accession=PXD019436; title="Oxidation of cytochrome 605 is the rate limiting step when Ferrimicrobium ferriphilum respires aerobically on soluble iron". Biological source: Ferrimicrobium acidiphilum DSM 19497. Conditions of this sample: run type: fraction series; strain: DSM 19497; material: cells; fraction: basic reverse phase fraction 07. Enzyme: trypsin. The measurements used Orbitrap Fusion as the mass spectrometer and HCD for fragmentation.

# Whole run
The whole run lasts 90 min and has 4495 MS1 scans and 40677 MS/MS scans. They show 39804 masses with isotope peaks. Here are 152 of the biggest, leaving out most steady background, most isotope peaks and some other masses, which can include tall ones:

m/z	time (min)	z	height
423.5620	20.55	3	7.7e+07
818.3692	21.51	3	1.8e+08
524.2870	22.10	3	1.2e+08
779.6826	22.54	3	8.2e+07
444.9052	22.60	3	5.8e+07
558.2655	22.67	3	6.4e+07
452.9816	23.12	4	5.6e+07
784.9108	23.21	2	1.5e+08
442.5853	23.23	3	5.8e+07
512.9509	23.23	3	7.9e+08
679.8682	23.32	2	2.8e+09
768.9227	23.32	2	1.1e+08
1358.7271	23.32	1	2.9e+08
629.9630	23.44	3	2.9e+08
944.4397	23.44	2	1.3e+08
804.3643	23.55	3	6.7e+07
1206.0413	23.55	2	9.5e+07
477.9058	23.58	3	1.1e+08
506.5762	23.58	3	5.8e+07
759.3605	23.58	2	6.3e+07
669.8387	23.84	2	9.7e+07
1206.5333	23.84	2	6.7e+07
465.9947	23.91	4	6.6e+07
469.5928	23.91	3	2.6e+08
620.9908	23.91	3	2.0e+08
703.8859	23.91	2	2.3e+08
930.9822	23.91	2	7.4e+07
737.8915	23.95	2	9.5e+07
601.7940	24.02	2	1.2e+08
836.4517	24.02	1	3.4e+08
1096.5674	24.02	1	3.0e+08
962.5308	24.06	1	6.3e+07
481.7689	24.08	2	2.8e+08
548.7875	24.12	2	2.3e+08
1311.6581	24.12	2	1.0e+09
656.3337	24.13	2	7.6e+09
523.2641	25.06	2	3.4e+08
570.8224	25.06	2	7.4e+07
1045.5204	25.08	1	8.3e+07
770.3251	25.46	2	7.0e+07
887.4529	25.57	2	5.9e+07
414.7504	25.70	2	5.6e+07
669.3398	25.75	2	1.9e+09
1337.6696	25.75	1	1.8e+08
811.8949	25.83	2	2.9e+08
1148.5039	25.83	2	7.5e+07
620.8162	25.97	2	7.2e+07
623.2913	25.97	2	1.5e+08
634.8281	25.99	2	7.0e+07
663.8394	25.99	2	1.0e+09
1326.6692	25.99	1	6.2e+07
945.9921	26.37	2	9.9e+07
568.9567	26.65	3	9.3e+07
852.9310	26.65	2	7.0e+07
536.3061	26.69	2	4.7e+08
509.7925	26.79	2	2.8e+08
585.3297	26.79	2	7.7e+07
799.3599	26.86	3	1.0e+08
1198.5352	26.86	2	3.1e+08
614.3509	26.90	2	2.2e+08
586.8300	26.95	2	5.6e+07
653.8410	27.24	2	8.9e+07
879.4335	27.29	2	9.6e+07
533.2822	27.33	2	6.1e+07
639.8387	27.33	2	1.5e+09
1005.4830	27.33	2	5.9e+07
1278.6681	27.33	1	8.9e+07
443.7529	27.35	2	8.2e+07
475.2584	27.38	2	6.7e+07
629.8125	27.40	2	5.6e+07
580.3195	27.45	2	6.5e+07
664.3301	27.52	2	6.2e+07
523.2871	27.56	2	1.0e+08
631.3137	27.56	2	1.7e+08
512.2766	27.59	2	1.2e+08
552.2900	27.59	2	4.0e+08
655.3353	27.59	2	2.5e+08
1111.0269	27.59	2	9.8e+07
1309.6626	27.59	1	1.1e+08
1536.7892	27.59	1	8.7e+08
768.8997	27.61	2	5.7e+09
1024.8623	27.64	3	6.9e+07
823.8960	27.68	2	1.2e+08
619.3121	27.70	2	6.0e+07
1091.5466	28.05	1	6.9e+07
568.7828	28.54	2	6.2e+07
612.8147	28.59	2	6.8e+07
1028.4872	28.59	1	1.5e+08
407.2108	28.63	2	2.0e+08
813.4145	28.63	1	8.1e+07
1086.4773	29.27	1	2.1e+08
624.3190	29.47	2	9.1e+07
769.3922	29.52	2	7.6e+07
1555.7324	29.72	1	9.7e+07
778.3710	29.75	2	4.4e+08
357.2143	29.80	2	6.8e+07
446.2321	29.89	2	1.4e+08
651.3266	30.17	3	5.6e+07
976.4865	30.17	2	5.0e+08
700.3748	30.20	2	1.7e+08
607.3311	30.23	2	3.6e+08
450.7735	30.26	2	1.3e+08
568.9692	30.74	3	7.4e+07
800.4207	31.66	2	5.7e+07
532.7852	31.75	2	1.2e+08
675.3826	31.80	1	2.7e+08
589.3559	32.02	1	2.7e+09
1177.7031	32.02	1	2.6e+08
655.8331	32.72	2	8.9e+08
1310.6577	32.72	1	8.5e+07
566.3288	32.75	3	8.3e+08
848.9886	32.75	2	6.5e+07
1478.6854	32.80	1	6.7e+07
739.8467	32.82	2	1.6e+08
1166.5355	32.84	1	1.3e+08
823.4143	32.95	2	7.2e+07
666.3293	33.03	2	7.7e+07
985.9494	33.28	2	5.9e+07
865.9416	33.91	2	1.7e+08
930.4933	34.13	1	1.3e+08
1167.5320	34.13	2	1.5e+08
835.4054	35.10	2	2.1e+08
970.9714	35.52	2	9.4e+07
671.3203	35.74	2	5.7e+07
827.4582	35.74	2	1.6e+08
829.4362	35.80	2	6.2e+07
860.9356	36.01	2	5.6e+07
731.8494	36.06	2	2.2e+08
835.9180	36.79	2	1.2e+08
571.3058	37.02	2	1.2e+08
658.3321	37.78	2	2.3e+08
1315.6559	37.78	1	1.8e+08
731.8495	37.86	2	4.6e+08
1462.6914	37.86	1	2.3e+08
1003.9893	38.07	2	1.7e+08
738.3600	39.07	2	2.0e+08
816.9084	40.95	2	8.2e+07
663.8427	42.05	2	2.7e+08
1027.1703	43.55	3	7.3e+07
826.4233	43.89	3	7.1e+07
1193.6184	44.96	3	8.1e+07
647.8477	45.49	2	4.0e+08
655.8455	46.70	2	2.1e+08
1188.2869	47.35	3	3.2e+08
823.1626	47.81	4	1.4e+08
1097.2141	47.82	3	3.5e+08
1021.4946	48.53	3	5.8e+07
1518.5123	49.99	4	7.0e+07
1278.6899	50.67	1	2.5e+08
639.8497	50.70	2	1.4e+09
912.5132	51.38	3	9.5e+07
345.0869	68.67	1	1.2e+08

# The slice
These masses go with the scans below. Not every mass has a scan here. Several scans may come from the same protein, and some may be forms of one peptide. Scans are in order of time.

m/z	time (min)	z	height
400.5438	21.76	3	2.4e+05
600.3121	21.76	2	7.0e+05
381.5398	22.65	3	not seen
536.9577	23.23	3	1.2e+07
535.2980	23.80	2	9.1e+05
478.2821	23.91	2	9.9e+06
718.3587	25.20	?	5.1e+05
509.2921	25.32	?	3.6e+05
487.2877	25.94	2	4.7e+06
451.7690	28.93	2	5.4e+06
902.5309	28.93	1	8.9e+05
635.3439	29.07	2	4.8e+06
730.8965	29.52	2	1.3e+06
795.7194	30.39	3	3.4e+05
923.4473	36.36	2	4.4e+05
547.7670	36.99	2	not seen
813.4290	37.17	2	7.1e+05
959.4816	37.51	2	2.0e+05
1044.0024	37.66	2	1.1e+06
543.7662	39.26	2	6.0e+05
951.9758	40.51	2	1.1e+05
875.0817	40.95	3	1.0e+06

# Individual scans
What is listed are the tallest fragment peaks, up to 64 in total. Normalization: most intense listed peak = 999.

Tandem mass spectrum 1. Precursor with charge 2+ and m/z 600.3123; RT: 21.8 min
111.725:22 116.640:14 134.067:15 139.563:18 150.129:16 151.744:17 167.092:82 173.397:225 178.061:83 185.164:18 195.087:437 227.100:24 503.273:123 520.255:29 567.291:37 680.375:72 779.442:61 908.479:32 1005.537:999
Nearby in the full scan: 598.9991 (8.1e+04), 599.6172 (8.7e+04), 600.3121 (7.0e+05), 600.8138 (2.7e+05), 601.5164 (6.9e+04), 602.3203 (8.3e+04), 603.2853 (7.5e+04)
Explained peaks: 567.29 -> y(5), 680.38 -> y(6) +L, 779.44 -> y(7) +V, 908.48 -> y(8) +E, 1005.54 -> y(9) +P, 503.27 -> y(9) 2+, 195.09 -> b(2) +GH, 520.26 -> b(5) +PEV, 167.09 -> a(2)
Possible sequences:
* GHPEVLAASYR (99%)

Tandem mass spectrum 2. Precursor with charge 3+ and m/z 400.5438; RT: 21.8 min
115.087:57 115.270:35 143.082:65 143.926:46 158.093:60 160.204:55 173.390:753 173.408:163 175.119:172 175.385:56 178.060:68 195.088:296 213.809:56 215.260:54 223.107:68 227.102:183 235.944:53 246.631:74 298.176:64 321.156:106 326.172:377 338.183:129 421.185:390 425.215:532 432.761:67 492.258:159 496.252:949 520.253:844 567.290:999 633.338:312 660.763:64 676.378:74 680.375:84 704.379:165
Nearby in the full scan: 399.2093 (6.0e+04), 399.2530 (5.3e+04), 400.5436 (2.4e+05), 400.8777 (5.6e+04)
The same neutral mass as scan 1, in a different charge state and at about the same time. The peaks in common include scan 1's b(2), b(5), y(5) and y(6).
Explained peaks: 175.12 -> y(1) +R, 338.18 -> y(2) +Y, 425.22 -> y(3) +S, 496.25 -> y(4) +A, 567.29 -> y(5) +A, 680.38 -> y(6) +L, 195.09 -> b(2) +GH, 421.19 -> b(4) +PE, 520.25 -> b(5) +V, 633.34 -> b(6) +L, 704.38 -> b(7) +A, 158.09 -> y(1)-NH3, 321.16 -> y(2)-NH3, 492.26 -> a(5), 676.38 -> a(7), 115.09 -> AA-CO internal, 143.08 -> AA internal, 227.10 -> PE internal, 326.17 -> PEV internal
Possible sequences:
* GHPEVLAASYR (99%)

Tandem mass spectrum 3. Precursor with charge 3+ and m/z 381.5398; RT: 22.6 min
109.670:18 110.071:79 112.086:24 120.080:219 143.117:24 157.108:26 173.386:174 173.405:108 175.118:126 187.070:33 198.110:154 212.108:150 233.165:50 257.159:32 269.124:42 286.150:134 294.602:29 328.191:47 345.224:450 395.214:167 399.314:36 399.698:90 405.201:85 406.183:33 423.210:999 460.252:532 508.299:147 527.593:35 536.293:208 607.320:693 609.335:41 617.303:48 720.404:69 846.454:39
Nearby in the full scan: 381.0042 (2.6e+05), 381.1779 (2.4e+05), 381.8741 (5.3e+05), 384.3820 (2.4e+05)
Explained peaks: 175.12 -> y(1) +R, 345.22 -> y(3) +AV, 460.25 -> y(4) +D, 607.32 -> y(5) +F, 720.40 -> y(6) +L, 286.15 -> b(2) +RE, 423.21 -> b(3) +H, 212.11 -> b(3) 2+, 536.29 -> b(4) +L, 399.70 -> b(6) 2+ +FD, 157.11 -> y(1)-H2O, 257.16 -> y(2)-NH3, 269.12 -> b(2)-NH3, 405.20 -> b(3)-H2O, 406.18 -> b(3)-NH3, 395.21 -> a(3), 508.30 -> a(4), 187.07 -> DA internal, 110.07 -> H immonium, 112.09 -> R-NH3 immonium, 120.08 -> F immonium
Possible sequences:
* REHLFDAVR (99%)

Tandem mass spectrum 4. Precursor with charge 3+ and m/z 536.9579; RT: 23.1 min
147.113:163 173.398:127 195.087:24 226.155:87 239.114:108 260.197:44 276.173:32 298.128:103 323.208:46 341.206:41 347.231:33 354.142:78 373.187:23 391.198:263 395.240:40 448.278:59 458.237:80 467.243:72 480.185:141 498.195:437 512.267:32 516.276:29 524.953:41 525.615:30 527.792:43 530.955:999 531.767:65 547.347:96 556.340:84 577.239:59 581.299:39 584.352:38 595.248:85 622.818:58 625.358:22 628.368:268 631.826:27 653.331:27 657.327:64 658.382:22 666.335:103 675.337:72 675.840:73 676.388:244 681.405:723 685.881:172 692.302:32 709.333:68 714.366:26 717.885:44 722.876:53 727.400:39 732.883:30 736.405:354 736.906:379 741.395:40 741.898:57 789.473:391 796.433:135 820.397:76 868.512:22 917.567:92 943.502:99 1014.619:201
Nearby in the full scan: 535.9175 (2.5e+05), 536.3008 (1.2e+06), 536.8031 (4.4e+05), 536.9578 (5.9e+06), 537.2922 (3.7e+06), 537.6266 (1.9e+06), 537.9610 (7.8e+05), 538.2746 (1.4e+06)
Explained peaks: 147.11 -> y(1) +K, 260.20 -> y(2) +I, 347.23 -> y(3) +S, 448.28 -> y(4) +T, 547.35 -> y(5) +V, 676.39 -> y(6) +E, 789.47 -> y(7) +L, 395.24 -> y(7) 2+, 917.57 -> y(8) +K, 1014.62 -> y(9) +P, 556.34 -> y(10) 2+ +P, 628.37 -> y(12) 2+ +SG, 685.88 -> y(13) 2+ +N[Deamidated], 736.41 -> y(14) 2+ +T, 239.11 -> b(2) +HT, 354.14 -> b(3) +N[Deamidated], 498.20 -> b(5) +SG, 595.25 -> b(6) +P, 298.13 -> b(6) 2+, 692.30 -> b(7) +P, 820.40 -> b(8) +K, 467.24 -> b(9) 2+ +L, 531.77 -> b(10) 2+ +E, 581.30 -> b(11) 2+ +V, 631.83 -> b(12) 2+ +T, 675.34 -> b(13) 2+ +S, 658.38 -> y(6)-H2O, 727.40 -> y(14)-H2O 2+, 480.19 -> b(5)-H2O, 577.24 -> b(6)-H2O, 458.24 -> b(9)-H2O 2+, 622.82 -> b(12)-H2O 2+, 666.34 -> b(13)-H2O 2+, 722.88 -> b(14)-H2O 2+, 530.96 -> parent-H2O 3+, 226.16 -> PK internal, 323.21 -> PPK internal, 675.84 -> b(13) 2+ iso1, 736.91 -> y(14) 2+ iso1
Possible sequences:
* HTN[Deamidated]SGPPKLEVTSIK (99%)

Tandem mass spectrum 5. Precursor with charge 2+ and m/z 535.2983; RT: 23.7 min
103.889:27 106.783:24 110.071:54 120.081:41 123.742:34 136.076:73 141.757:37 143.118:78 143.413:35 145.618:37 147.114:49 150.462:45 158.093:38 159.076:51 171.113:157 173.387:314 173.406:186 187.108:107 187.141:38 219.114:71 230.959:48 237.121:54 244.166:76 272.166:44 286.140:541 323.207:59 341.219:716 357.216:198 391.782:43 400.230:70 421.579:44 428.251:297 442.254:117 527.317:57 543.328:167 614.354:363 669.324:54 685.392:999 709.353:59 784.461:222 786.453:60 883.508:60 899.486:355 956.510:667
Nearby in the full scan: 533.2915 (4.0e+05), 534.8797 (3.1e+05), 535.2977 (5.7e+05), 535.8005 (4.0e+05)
Explained peaks: 147.11 -> y(1) +K, 244.17 -> y(2) +P, 341.22 -> y(3) +P, 428.25 -> y(4) +S, 527.32 -> y(5) +V, 614.35 -> y(6) +S, 685.39 -> y(7) +A, 784.46 -> y(8) +V, 899.49 -> y(9) +D, 956.51 -> y(10) +G, 171.11 -> b(2) +LG, 286.14 -> b(3) +D, 323.21 -> y(3)-H2O, 143.12 -> a(2), 159.08 -> AS internal, 187.11 -> SV internal, 357.22 -> VASV internal
Possible sequences:
* LGDVASVSPPK (99%)

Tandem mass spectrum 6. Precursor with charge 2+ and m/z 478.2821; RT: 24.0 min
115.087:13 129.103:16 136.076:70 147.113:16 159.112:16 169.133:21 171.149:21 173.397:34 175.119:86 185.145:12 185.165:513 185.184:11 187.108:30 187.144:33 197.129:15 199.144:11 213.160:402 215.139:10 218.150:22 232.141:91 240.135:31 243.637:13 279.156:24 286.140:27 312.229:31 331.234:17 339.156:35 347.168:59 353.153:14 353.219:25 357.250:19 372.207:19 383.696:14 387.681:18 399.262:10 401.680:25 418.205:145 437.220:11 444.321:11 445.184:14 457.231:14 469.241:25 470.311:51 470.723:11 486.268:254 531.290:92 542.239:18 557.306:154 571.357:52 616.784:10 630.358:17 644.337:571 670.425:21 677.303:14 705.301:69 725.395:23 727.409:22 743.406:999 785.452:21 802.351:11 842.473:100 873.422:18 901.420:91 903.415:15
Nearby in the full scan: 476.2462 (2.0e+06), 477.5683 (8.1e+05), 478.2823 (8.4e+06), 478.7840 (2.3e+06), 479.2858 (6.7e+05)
Explained peaks: 175.12 -> y(1) +R, 486.27 -> y(4) +PVD, 243.64 -> y(4) 2+, 557.31 -> y(5) +A, 279.16 -> y(5) 2+, 644.34 -> y(6) +S, 743.41 -> y(7) +V, 372.21 -> y(7) 2+, 842.47 -> y(8) +V, 213.16 -> b(2) +LV, 312.23 -> b(3) +V, 399.26 -> b(4) +S, 469.24 -> y(4)-NH3, 725.40 -> y(7)-H2O, 185.17 -> a(2), 159.11 -> VS-CO internal, 169.13 -> PV-CO internal, 171.15 -> VV-CO internal, 187.11 -> VS internal, 197.13 -> PV internal, 199.14 -> VV internal
Possible sequences:
* LVVSAPVDR (99%)

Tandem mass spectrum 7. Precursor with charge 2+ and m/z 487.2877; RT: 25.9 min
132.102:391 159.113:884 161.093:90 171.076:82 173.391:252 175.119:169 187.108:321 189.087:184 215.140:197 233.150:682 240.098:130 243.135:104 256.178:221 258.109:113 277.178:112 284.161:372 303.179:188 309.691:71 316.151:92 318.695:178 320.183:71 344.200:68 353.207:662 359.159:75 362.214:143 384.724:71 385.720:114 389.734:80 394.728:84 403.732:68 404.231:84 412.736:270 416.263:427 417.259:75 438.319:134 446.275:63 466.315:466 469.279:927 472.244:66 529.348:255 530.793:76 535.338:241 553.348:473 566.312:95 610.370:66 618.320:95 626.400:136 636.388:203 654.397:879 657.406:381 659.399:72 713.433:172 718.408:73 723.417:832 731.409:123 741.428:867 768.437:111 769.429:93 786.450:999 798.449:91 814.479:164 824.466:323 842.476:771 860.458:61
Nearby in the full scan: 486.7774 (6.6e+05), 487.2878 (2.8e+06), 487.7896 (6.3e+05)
Explained peaks: 132.10 -> y(1) +L, 233.15 -> y(2) +T, 320.18 -> y(3) +S, 718.41 -> y(7), 256.18 -> b(2) +RV, 466.32 -> b(4) +PI, 553.35 -> b(5) +S, 277.18 -> b(5) 2+, 654.40 -> b(6) +T, 741.43 -> b(7) +S, 842.48 -> b(8) +T, 215.14 -> y(2)-H2O, 535.34 -> b(5)-H2O, 636.39 -> b(6)-H2O, 318.70 -> b(6)-H2O 2+, 723.42 -> b(7)-H2O, 362.21 -> b(7)-H2O 2+, 824.47 -> b(8)-H2O, 412.74 -> b(8)-H2O 2+, 438.32 -> a(4), 626.40 -> a(6), 713.43 -> a(7), 814.48 -> a(8), 161.09 -> ST-CO internal, 171.08 -> ST-H2O internal, 189.09 -> ST internal
Possible sequences:
* RVPISTSTL (99%)

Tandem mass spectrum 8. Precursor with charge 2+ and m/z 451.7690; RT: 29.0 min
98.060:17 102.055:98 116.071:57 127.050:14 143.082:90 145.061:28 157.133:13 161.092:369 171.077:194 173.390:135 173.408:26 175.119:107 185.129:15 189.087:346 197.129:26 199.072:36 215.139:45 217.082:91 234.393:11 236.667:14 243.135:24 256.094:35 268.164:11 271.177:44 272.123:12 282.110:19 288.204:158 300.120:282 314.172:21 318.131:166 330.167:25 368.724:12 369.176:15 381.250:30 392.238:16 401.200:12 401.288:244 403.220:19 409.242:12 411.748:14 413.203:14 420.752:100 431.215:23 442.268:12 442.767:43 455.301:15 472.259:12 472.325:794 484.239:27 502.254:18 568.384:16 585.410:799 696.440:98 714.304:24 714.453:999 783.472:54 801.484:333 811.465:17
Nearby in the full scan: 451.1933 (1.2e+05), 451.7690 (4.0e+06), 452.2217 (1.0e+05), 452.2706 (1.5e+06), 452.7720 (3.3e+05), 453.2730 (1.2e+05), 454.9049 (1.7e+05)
Explained peaks: 175.12 -> y(1) +R, 288.20 -> y(2) +L, 401.29 -> y(3) +I, 472.33 -> y(4) +A, 236.67 -> y(4) 2+, 585.41 -> y(5) +L, 714.45 -> y(6) +E, 801.48 -> y(7) +S, 189.09 -> b(2) +TS, 318.13 -> b(3) +E, 431.22 -> b(4) +L, 502.25 -> b(5) +A, 271.18 -> y(2)-NH3, 455.30 -> y(4)-NH3, 568.38 -> y(5)-NH3, 696.44 -> y(6)-H2O, 783.47 -> y(7)-H2O, 392.24 -> y(7)-H2O 2+, 171.08 -> b(2)-H2O, 300.12 -> b(3)-H2O, 413.20 -> b(4)-H2O, 484.24 -> b(5)-H2O, 161.09 -> a(2), 403.22 -> a(4), 442.77 -> parent-H2O 2+, 157.13 -> LA-CO internal, 185.13 -> LA internal, 199.07 -> SE-H2O internal, 215.14 -> EL-CO internal, 217.08 -> SE internal, 243.14 -> EL internal, 314.17 -> ELA internal, 330.17 -> SEL internal, 102.06 -> E immonium
Possible sequences:
* TSELAILR (99%)

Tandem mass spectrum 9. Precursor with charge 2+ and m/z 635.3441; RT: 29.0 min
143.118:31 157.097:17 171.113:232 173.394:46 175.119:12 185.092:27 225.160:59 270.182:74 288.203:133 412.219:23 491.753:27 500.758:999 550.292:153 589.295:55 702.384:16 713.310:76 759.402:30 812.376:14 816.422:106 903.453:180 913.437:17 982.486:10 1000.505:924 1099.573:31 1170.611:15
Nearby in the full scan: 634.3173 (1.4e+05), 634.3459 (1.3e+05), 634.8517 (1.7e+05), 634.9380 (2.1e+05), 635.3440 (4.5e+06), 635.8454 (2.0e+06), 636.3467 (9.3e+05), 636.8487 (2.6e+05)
Explained peaks: 175.12 -> y(1) +R, 288.20 -> y(2) +L, 589.30 -> y(5) +GQ[Deamidated]D, 702.38 -> y(6) +L, 759.40 -> y(7) +G, 816.42 -> y(8) +G, 903.45 -> y(9) +S, 1000.51 -> y(10) +P, 500.76 -> y(10) 2+, 1099.57 -> y(11) +V, 550.29 -> y(11) 2+, 1170.61 -> y(12) +A, 171.11 -> b(2) +VA, 270.18 -> b(3) +V, 982.49 -> b(11), 491.75 -> y(10)-H2O 2+, 143.12 -> a(2), 157.10 -> PS-CO internal, 185.09 -> PS internal, 412.22 -> PSGGL internal
Possible sequences:
* VAVPSGGLGQ[Deamidated]DLR (95%)

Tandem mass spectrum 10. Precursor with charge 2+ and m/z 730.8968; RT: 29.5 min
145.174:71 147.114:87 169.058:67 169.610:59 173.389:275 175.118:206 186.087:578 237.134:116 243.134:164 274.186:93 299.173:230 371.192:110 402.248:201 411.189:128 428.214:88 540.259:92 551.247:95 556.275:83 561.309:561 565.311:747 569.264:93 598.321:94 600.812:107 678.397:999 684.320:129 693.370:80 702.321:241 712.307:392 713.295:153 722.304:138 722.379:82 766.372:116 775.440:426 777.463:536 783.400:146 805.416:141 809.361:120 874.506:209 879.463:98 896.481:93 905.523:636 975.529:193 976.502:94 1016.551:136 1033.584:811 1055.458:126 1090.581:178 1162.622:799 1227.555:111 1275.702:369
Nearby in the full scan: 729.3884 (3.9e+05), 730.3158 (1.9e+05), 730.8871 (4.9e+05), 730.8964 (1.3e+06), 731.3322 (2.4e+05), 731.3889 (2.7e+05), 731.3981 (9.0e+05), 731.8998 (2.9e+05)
Explained peaks: 175.12 -> y(1) +R, 274.19 -> y(2) +V, 402.25 -> y(3) +Q, 565.31 -> y(4) +Y, 678.40 -> y(5) +I, 777.46 -> y(6) +V, 905.52 -> y(7) +Q, 1033.58 -> y(8) +Q, 1162.62 -> y(9) +E, 1275.70 -> y(10) +L, 186.09 -> b(2) +GQ, 299.17 -> b(3) +L, 428.21 -> b(4) +E, 556.28 -> b(5) +Q, 684.32 -> b(6) +Q, 783.40 -> b(7) +V, 896.48 -> b(8) +I, 1016.55 -> y(8)-NH3, 693.37 -> y(11)-H2O 2+, 169.06 -> b(2)-NH3, 411.19 -> b(4)-NH3, 766.37 -> b(7)-NH3, 879.46 -> b(8)-NH3, 722.38 -> parent-NH3 2+
Possible sequences:
* GQLEQQVIYQVR (99%)
Further peaks fit a co-eluting peptide: EIQDTVTIPVM[Oxidation]AK, charge 2, m/z 730.89; its peaks: 147.11 -> y(1), 243.13 -> b(2), 371.19 -> b(3), 561.31 -> y(5), 775.44 -> y(7), 874.51 -> y(8), 1090.58 -> y(10)

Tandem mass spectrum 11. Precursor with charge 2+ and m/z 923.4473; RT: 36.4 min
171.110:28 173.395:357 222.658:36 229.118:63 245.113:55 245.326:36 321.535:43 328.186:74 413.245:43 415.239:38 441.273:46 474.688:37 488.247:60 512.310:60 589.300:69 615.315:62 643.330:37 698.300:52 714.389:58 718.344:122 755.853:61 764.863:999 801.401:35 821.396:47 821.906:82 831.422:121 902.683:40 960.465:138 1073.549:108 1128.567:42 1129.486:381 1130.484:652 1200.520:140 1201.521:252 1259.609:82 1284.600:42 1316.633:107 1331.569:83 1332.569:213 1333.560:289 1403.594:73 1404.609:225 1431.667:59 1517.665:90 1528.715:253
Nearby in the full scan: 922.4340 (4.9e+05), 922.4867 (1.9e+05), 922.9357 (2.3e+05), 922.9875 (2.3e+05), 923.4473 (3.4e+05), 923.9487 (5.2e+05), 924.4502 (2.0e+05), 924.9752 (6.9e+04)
Explained peaks: 245.11 -> y(2) +PE, 488.25 -> y(4) +SR, 589.30 -> y(5) +T, 718.34 -> y(6) +E, 831.42 -> y(7) +I, 960.47 -> y(8) +E, 1073.55 -> y(9) +L, 1259.61 -> y(11) +GE, 1316.63 -> y(12) +G, 1431.67 -> y(13) +D, 1528.72 -> y(14) +P, 764.86 -> y(14) 2+, 821.40 -> y(15) 2+ +L, 415.24 -> b(4), 1128.57 -> b(11), 801.40 -> b(15) 2+, 755.85 -> y(14)-H2O 2+
Possible sequences:
* FGLPDGGELEIETSRPE (99%)

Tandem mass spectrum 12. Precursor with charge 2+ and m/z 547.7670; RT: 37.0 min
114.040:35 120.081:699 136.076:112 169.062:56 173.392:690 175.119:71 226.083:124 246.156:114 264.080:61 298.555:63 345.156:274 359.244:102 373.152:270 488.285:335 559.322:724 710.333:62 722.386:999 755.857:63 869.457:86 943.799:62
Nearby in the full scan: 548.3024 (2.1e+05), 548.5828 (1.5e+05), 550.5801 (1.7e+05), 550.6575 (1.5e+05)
Explained peaks: 175.12 -> y(1) +R, 246.16 -> y(2) +A, 359.24 -> y(3) +I, 488.29 -> y(4) +E, 559.32 -> y(5) +A, 722.39 -> y(6) +Y, 869.46 -> y(7) +F, 169.06 -> b(2) +AN[Ammonia-loss], 226.08 -> b(3) +G, 373.15 -> b(4) +F, 345.16 -> a(4), 120.08 -> F immonium, 136.08 -> Y immonium
Possible sequences:
* AN[Ammonia-loss]GFYAEIAR (75%)

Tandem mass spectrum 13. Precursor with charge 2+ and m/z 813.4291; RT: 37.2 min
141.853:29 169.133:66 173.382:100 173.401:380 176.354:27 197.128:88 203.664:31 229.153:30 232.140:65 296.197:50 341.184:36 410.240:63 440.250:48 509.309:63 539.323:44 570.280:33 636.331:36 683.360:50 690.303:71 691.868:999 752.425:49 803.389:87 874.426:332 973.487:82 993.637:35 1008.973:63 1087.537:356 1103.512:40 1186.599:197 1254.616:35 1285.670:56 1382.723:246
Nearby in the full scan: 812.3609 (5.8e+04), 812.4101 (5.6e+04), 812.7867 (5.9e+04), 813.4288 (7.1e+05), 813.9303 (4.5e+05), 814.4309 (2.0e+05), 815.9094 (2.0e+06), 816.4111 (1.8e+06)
Explained peaks: 232.14 -> y(2) +GR, 690.30 -> y(6), 803.39 -> y(7) +L, 874.43 -> y(8) +A, 973.49 -> y(9) +V, 1087.54 -> y(10) +N, 1186.60 -> y(11) +V, 1285.67 -> y(12) +V, 1382.72 -> y(13) +P, 691.87 -> y(13) 2+, 341.18 -> b(4), 440.25 -> b(5) +V, 539.32 -> b(6) +V, 752.43 -> b(8) +NV, 683.36 -> y(13)-NH3 2+, 636.33 -> b(7)-NH3, 169.13 -> VP-CO internal, 197.13 -> VP internal, 296.20 -> VPV internal, 410.24 -> PVVN internal, 509.31 -> PVVNV internal
Possible sequences:
* SGVPVVNVALDEVN[Deamidated]GR (90%)

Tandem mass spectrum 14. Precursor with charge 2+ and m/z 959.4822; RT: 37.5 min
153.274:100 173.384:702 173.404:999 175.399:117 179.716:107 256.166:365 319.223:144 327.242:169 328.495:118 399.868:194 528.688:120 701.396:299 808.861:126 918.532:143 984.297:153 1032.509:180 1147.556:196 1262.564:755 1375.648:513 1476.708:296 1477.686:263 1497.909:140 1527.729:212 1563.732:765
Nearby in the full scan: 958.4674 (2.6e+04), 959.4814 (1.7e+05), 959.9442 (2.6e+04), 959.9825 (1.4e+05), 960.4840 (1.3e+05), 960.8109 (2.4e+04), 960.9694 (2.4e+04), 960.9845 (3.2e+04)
Explained peaks: 701.40 -> y(6), 1032.51 -> y(8) +EW[Oxidation], 1147.56 -> y(9) +D, 1262.56 -> y(10) +D, 1375.65 -> y(11) +I, 1476.71 -> y(12) +T, 1563.73 -> y(13) +S, 256.17 -> b(3) +AAI
Possible sequences:
* AAIVSTIDDEW[Oxidation]GNELIR (75%)

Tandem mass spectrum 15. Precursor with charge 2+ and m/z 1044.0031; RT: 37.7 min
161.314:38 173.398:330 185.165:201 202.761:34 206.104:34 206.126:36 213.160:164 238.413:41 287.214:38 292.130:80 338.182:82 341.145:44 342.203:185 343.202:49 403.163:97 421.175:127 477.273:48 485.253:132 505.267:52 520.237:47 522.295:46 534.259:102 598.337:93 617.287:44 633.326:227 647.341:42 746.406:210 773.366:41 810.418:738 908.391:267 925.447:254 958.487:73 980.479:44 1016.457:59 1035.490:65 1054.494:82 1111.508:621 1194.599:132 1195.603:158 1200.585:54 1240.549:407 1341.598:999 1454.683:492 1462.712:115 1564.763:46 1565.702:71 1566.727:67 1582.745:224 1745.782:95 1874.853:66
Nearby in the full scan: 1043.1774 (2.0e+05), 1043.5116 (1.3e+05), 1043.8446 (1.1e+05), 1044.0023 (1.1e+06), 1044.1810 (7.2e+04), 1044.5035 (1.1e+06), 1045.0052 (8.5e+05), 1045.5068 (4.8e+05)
Explained peaks: 338.18 -> y(2) +YR, 485.25 -> y(3) +F, 598.34 -> y(4) +L, 810.42 -> y(6) +PD, 925.45 -> y(7) +D, 1054.49 -> y(8) +E, 1111.51 -> y(9) +G, 1240.55 -> y(10) +E, 1341.60 -> y(11) +T, 1454.68 -> y(12) +I, 1582.75 -> y(13) +Q, 1874.85 -> y(15) +EY, 213.16 -> b(2) +VI, 342.20 -> b(3) +E, 505.27 -> b(4) +Y, 633.33 -> b(5) +Q, 746.41 -> b(6) +I, 1565.70 -> y(13)-NH3, 958.49 -> b(8)-H2O, 185.17 -> a(2), 477.27 -> a(4), 1035.49 -> parent-NH3 2+, 292.13 -> YQ internal, 403.16 -> EYQ-H2O internal, 421.18 -> EYQ internal, 534.26 -> IEYQ internal
Possible sequences:
* VIEYQITEGEDPDLFYR (99%)

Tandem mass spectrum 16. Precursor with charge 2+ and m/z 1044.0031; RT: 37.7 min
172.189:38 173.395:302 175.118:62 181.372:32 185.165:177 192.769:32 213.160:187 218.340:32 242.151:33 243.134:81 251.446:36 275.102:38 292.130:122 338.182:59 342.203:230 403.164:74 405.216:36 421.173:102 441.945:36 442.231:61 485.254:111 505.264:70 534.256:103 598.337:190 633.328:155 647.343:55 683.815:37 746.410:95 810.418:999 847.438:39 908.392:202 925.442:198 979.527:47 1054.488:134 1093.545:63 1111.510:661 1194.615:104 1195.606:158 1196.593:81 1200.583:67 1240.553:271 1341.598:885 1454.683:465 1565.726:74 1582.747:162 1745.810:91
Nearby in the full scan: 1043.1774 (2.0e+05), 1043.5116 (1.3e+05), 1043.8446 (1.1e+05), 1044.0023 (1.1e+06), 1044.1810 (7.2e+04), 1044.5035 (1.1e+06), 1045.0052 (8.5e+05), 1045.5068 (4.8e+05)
Same precursor as scan 15 and at about the same time. The peaks in common include scan 15's y(6), y(7), y(8), y(9), y(10), y(11), y(12) and y(13).
Explained peaks: 175.12 -> y(1) +R, 338.18 -> y(2) +Y, 485.25 -> y(3) +F, 598.34 -> y(4) +L, 810.42 -> y(6) +PD, 925.44 -> y(7) +D, 1054.49 -> y(8) +E, 1111.51 -> y(9) +G, 1240.55 -> y(10) +E, 1341.60 -> y(11) +T, 1454.68 -> y(12) +I, 1582.75 -> y(13) +Q, 1745.81 -> y(14) +Y, 213.16 -> b(2) +VI, 342.20 -> b(3) +E, 505.26 -> b(4) +Y, 633.33 -> b(5) +Q, 746.41 -> b(6) +I, 1565.73 -> y(13)-NH3, 185.17 -> a(2), 242.15 -> QI internal, 243.13 -> IE internal, 292.13 -> YQ internal, 403.16 -> EYQ-H2O internal, 405.22 -> YQI internal, 421.17 -> EYQ internal, 534.26 -> IEYQ internal
Possible sequences:
* VIEYQITEGEDPDLFYR (99%)

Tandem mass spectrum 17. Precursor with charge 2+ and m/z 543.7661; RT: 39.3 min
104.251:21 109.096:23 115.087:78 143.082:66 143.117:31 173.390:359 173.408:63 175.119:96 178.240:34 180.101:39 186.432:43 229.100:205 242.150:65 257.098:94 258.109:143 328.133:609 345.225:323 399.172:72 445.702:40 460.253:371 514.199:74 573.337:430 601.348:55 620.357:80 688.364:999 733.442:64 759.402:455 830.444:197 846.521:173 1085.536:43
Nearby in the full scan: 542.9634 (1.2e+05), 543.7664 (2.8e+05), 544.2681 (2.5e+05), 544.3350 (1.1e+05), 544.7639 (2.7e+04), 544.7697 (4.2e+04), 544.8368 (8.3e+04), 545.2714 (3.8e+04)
Explained peaks: 175.12 -> y(1) +R, 345.23 -> y(3) +GI, 460.25 -> y(4) +D, 573.34 -> y(5) +I, 688.36 -> y(6) +D, 759.40 -> y(7) +A, 830.44 -> y(8) +A, 257.10 -> b(2) +C[Pyro-carbamidomethyl]I, 328.13 -> b(3) +A, 399.17 -> b(4) +A, 514.20 -> b(5) +D, 229.10 -> a(2), 115.09 -> AA-CO internal, 143.08 -> AA internal, 258.11 -> AAD internal
Possible sequences:
* C[Pyro-carbamidomethyl]IAADIDGIR (75%)

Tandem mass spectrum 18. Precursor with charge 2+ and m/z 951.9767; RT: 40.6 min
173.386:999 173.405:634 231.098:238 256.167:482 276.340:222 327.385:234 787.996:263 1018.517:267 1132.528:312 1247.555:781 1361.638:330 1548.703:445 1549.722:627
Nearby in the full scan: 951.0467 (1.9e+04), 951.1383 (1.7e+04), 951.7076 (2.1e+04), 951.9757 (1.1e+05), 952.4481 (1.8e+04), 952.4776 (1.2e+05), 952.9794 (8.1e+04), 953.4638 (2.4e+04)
Explained peaks: 1132.53 -> y(9), 1247.56 -> y(10) +D, 1548.70 -> y(13) +STI, 256.17 -> b(3) +AAI
Possible sequences:
* AAIVSTIDDEWGN[Deamidated]ELIR (80%)

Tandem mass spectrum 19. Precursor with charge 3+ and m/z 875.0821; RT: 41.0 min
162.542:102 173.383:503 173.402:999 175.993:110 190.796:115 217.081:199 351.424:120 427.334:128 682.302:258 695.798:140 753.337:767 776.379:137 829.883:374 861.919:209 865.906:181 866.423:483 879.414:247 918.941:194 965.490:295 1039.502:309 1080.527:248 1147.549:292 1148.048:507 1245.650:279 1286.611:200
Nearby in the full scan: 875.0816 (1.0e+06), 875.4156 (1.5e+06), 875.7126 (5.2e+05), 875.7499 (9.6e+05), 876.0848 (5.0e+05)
Explained peaks: 682.30 -> y(5), 753.34 -> y(6) +A, 866.42 -> y(7) +L, 965.49 -> y(8) +V, 1080.53 -> y(9) +D, 918.94 -> y(15) 2+, 1039.50 -> y(17) 2+ +QI, 1147.55 -> y(19) 2+ +SQ[Deamidated], 217.08 -> b(2) +SE, 1286.61 -> b(11), 829.88 -> b(14) 2+ +QED, 879.41 -> b(15) 2+ +V, 1148.05 -> y(19) 2+ iso1
Possible sequences:
* SELSQ[Deamidated]QIDRLDQEDVLAEFC[Carbamidomethyl]AR (80%)
* SELSQQ[Deamidated]IDRLDQEDVLAEFC[Carbamidomethyl]AR (5%)

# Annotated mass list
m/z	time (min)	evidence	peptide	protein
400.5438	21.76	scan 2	GHPEVLAASYR	Uncharacterized protein (A0A0D8FT56)
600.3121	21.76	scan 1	GHPEVLAASYR	Uncharacterized protein (A0A0D8FT56)
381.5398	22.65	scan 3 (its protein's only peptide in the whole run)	REHLFDAVR	Isoprenyl transferase (A0A0D8FRS3) (rests on one peptide)
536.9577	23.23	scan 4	HTN[Deamidated]SGPPKLEVTSIK	Uncharacterized protein (A0A0D8FT56)
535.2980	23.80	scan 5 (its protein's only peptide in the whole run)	LGDVASVSPPK	ydfJ (rests on one peptide)
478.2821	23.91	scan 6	LVVSAPVDR	valS
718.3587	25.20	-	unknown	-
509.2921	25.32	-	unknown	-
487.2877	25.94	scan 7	RVPISTSTL	PBP domain-containing protein (A0A0D8FYS0)
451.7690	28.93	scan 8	TSELAILR	PBP domain-containing protein (A0A0D8FYS0)
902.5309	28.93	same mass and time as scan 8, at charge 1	TSELAILR	PBP domain-containing protein (A0A0D8FYS0)
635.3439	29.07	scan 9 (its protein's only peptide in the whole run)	VAVPSGGLGQ[Deamidated]DLR	ybhR (rests on one peptide)
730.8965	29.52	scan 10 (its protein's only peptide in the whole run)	GQLEQQVIYQVR	dosP (rests on one peptide)
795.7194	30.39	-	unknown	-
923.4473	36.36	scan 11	FGLPDGGELEIETSRPE	valS
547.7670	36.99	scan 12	AN[Ammonia-loss]GFYAEIAR (uncertain)	valS, if the peptide is right
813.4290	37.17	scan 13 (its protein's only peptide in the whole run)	SGVPVVNVALDEVN[Deamidated]GR	ANTAR domain protein (A0A0D8FQD6) (rests on one peptide)
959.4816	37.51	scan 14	AAIVSTIDDEW[Oxidation]GNELIR (uncertain)	kynU, if the peptide is right
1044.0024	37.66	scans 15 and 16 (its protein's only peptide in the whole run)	VIEYQITEGEDPDLFYR	Transposase DDE domain protein (A0A0D8FRS7) (rests on one peptide)
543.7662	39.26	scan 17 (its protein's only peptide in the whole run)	C[Pyro-carbamidomethyl]IAADIDGIR (uncertain)	xthA, if the peptide is right (rests on one peptide)
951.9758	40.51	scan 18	AAIVSTIDDEWGN[Deamidated]ELIR (uncertain)	kynU, if the peptide is right
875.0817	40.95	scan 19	SELSQ[Deamidated]QIDRLDQEDVLAEFC[Carbamidomethyl]AR (site uncertain)	kynU

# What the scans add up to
- Scans 1, 2 and 4: 2 peptides of Uncharacterized protein (FEAC_28420, A0A0D8FT56). These scans cover residues 40-54 and 181-191 of its 741 residues.
- Scans 6 and 11: 2 peptides of Valine--tRNA ligase (valS, A0A0D8FVX9). These scans cover residues 221-237 and 827-835 of its 873 residues. Scan 12 may belong here too.
- Scans 7 and 8: 2 peptides of PBP domain-containing protein (FEAC_05050, A0A0D8FYS0). These scans cover residues 122-130 and 291-298 of its 316 residues.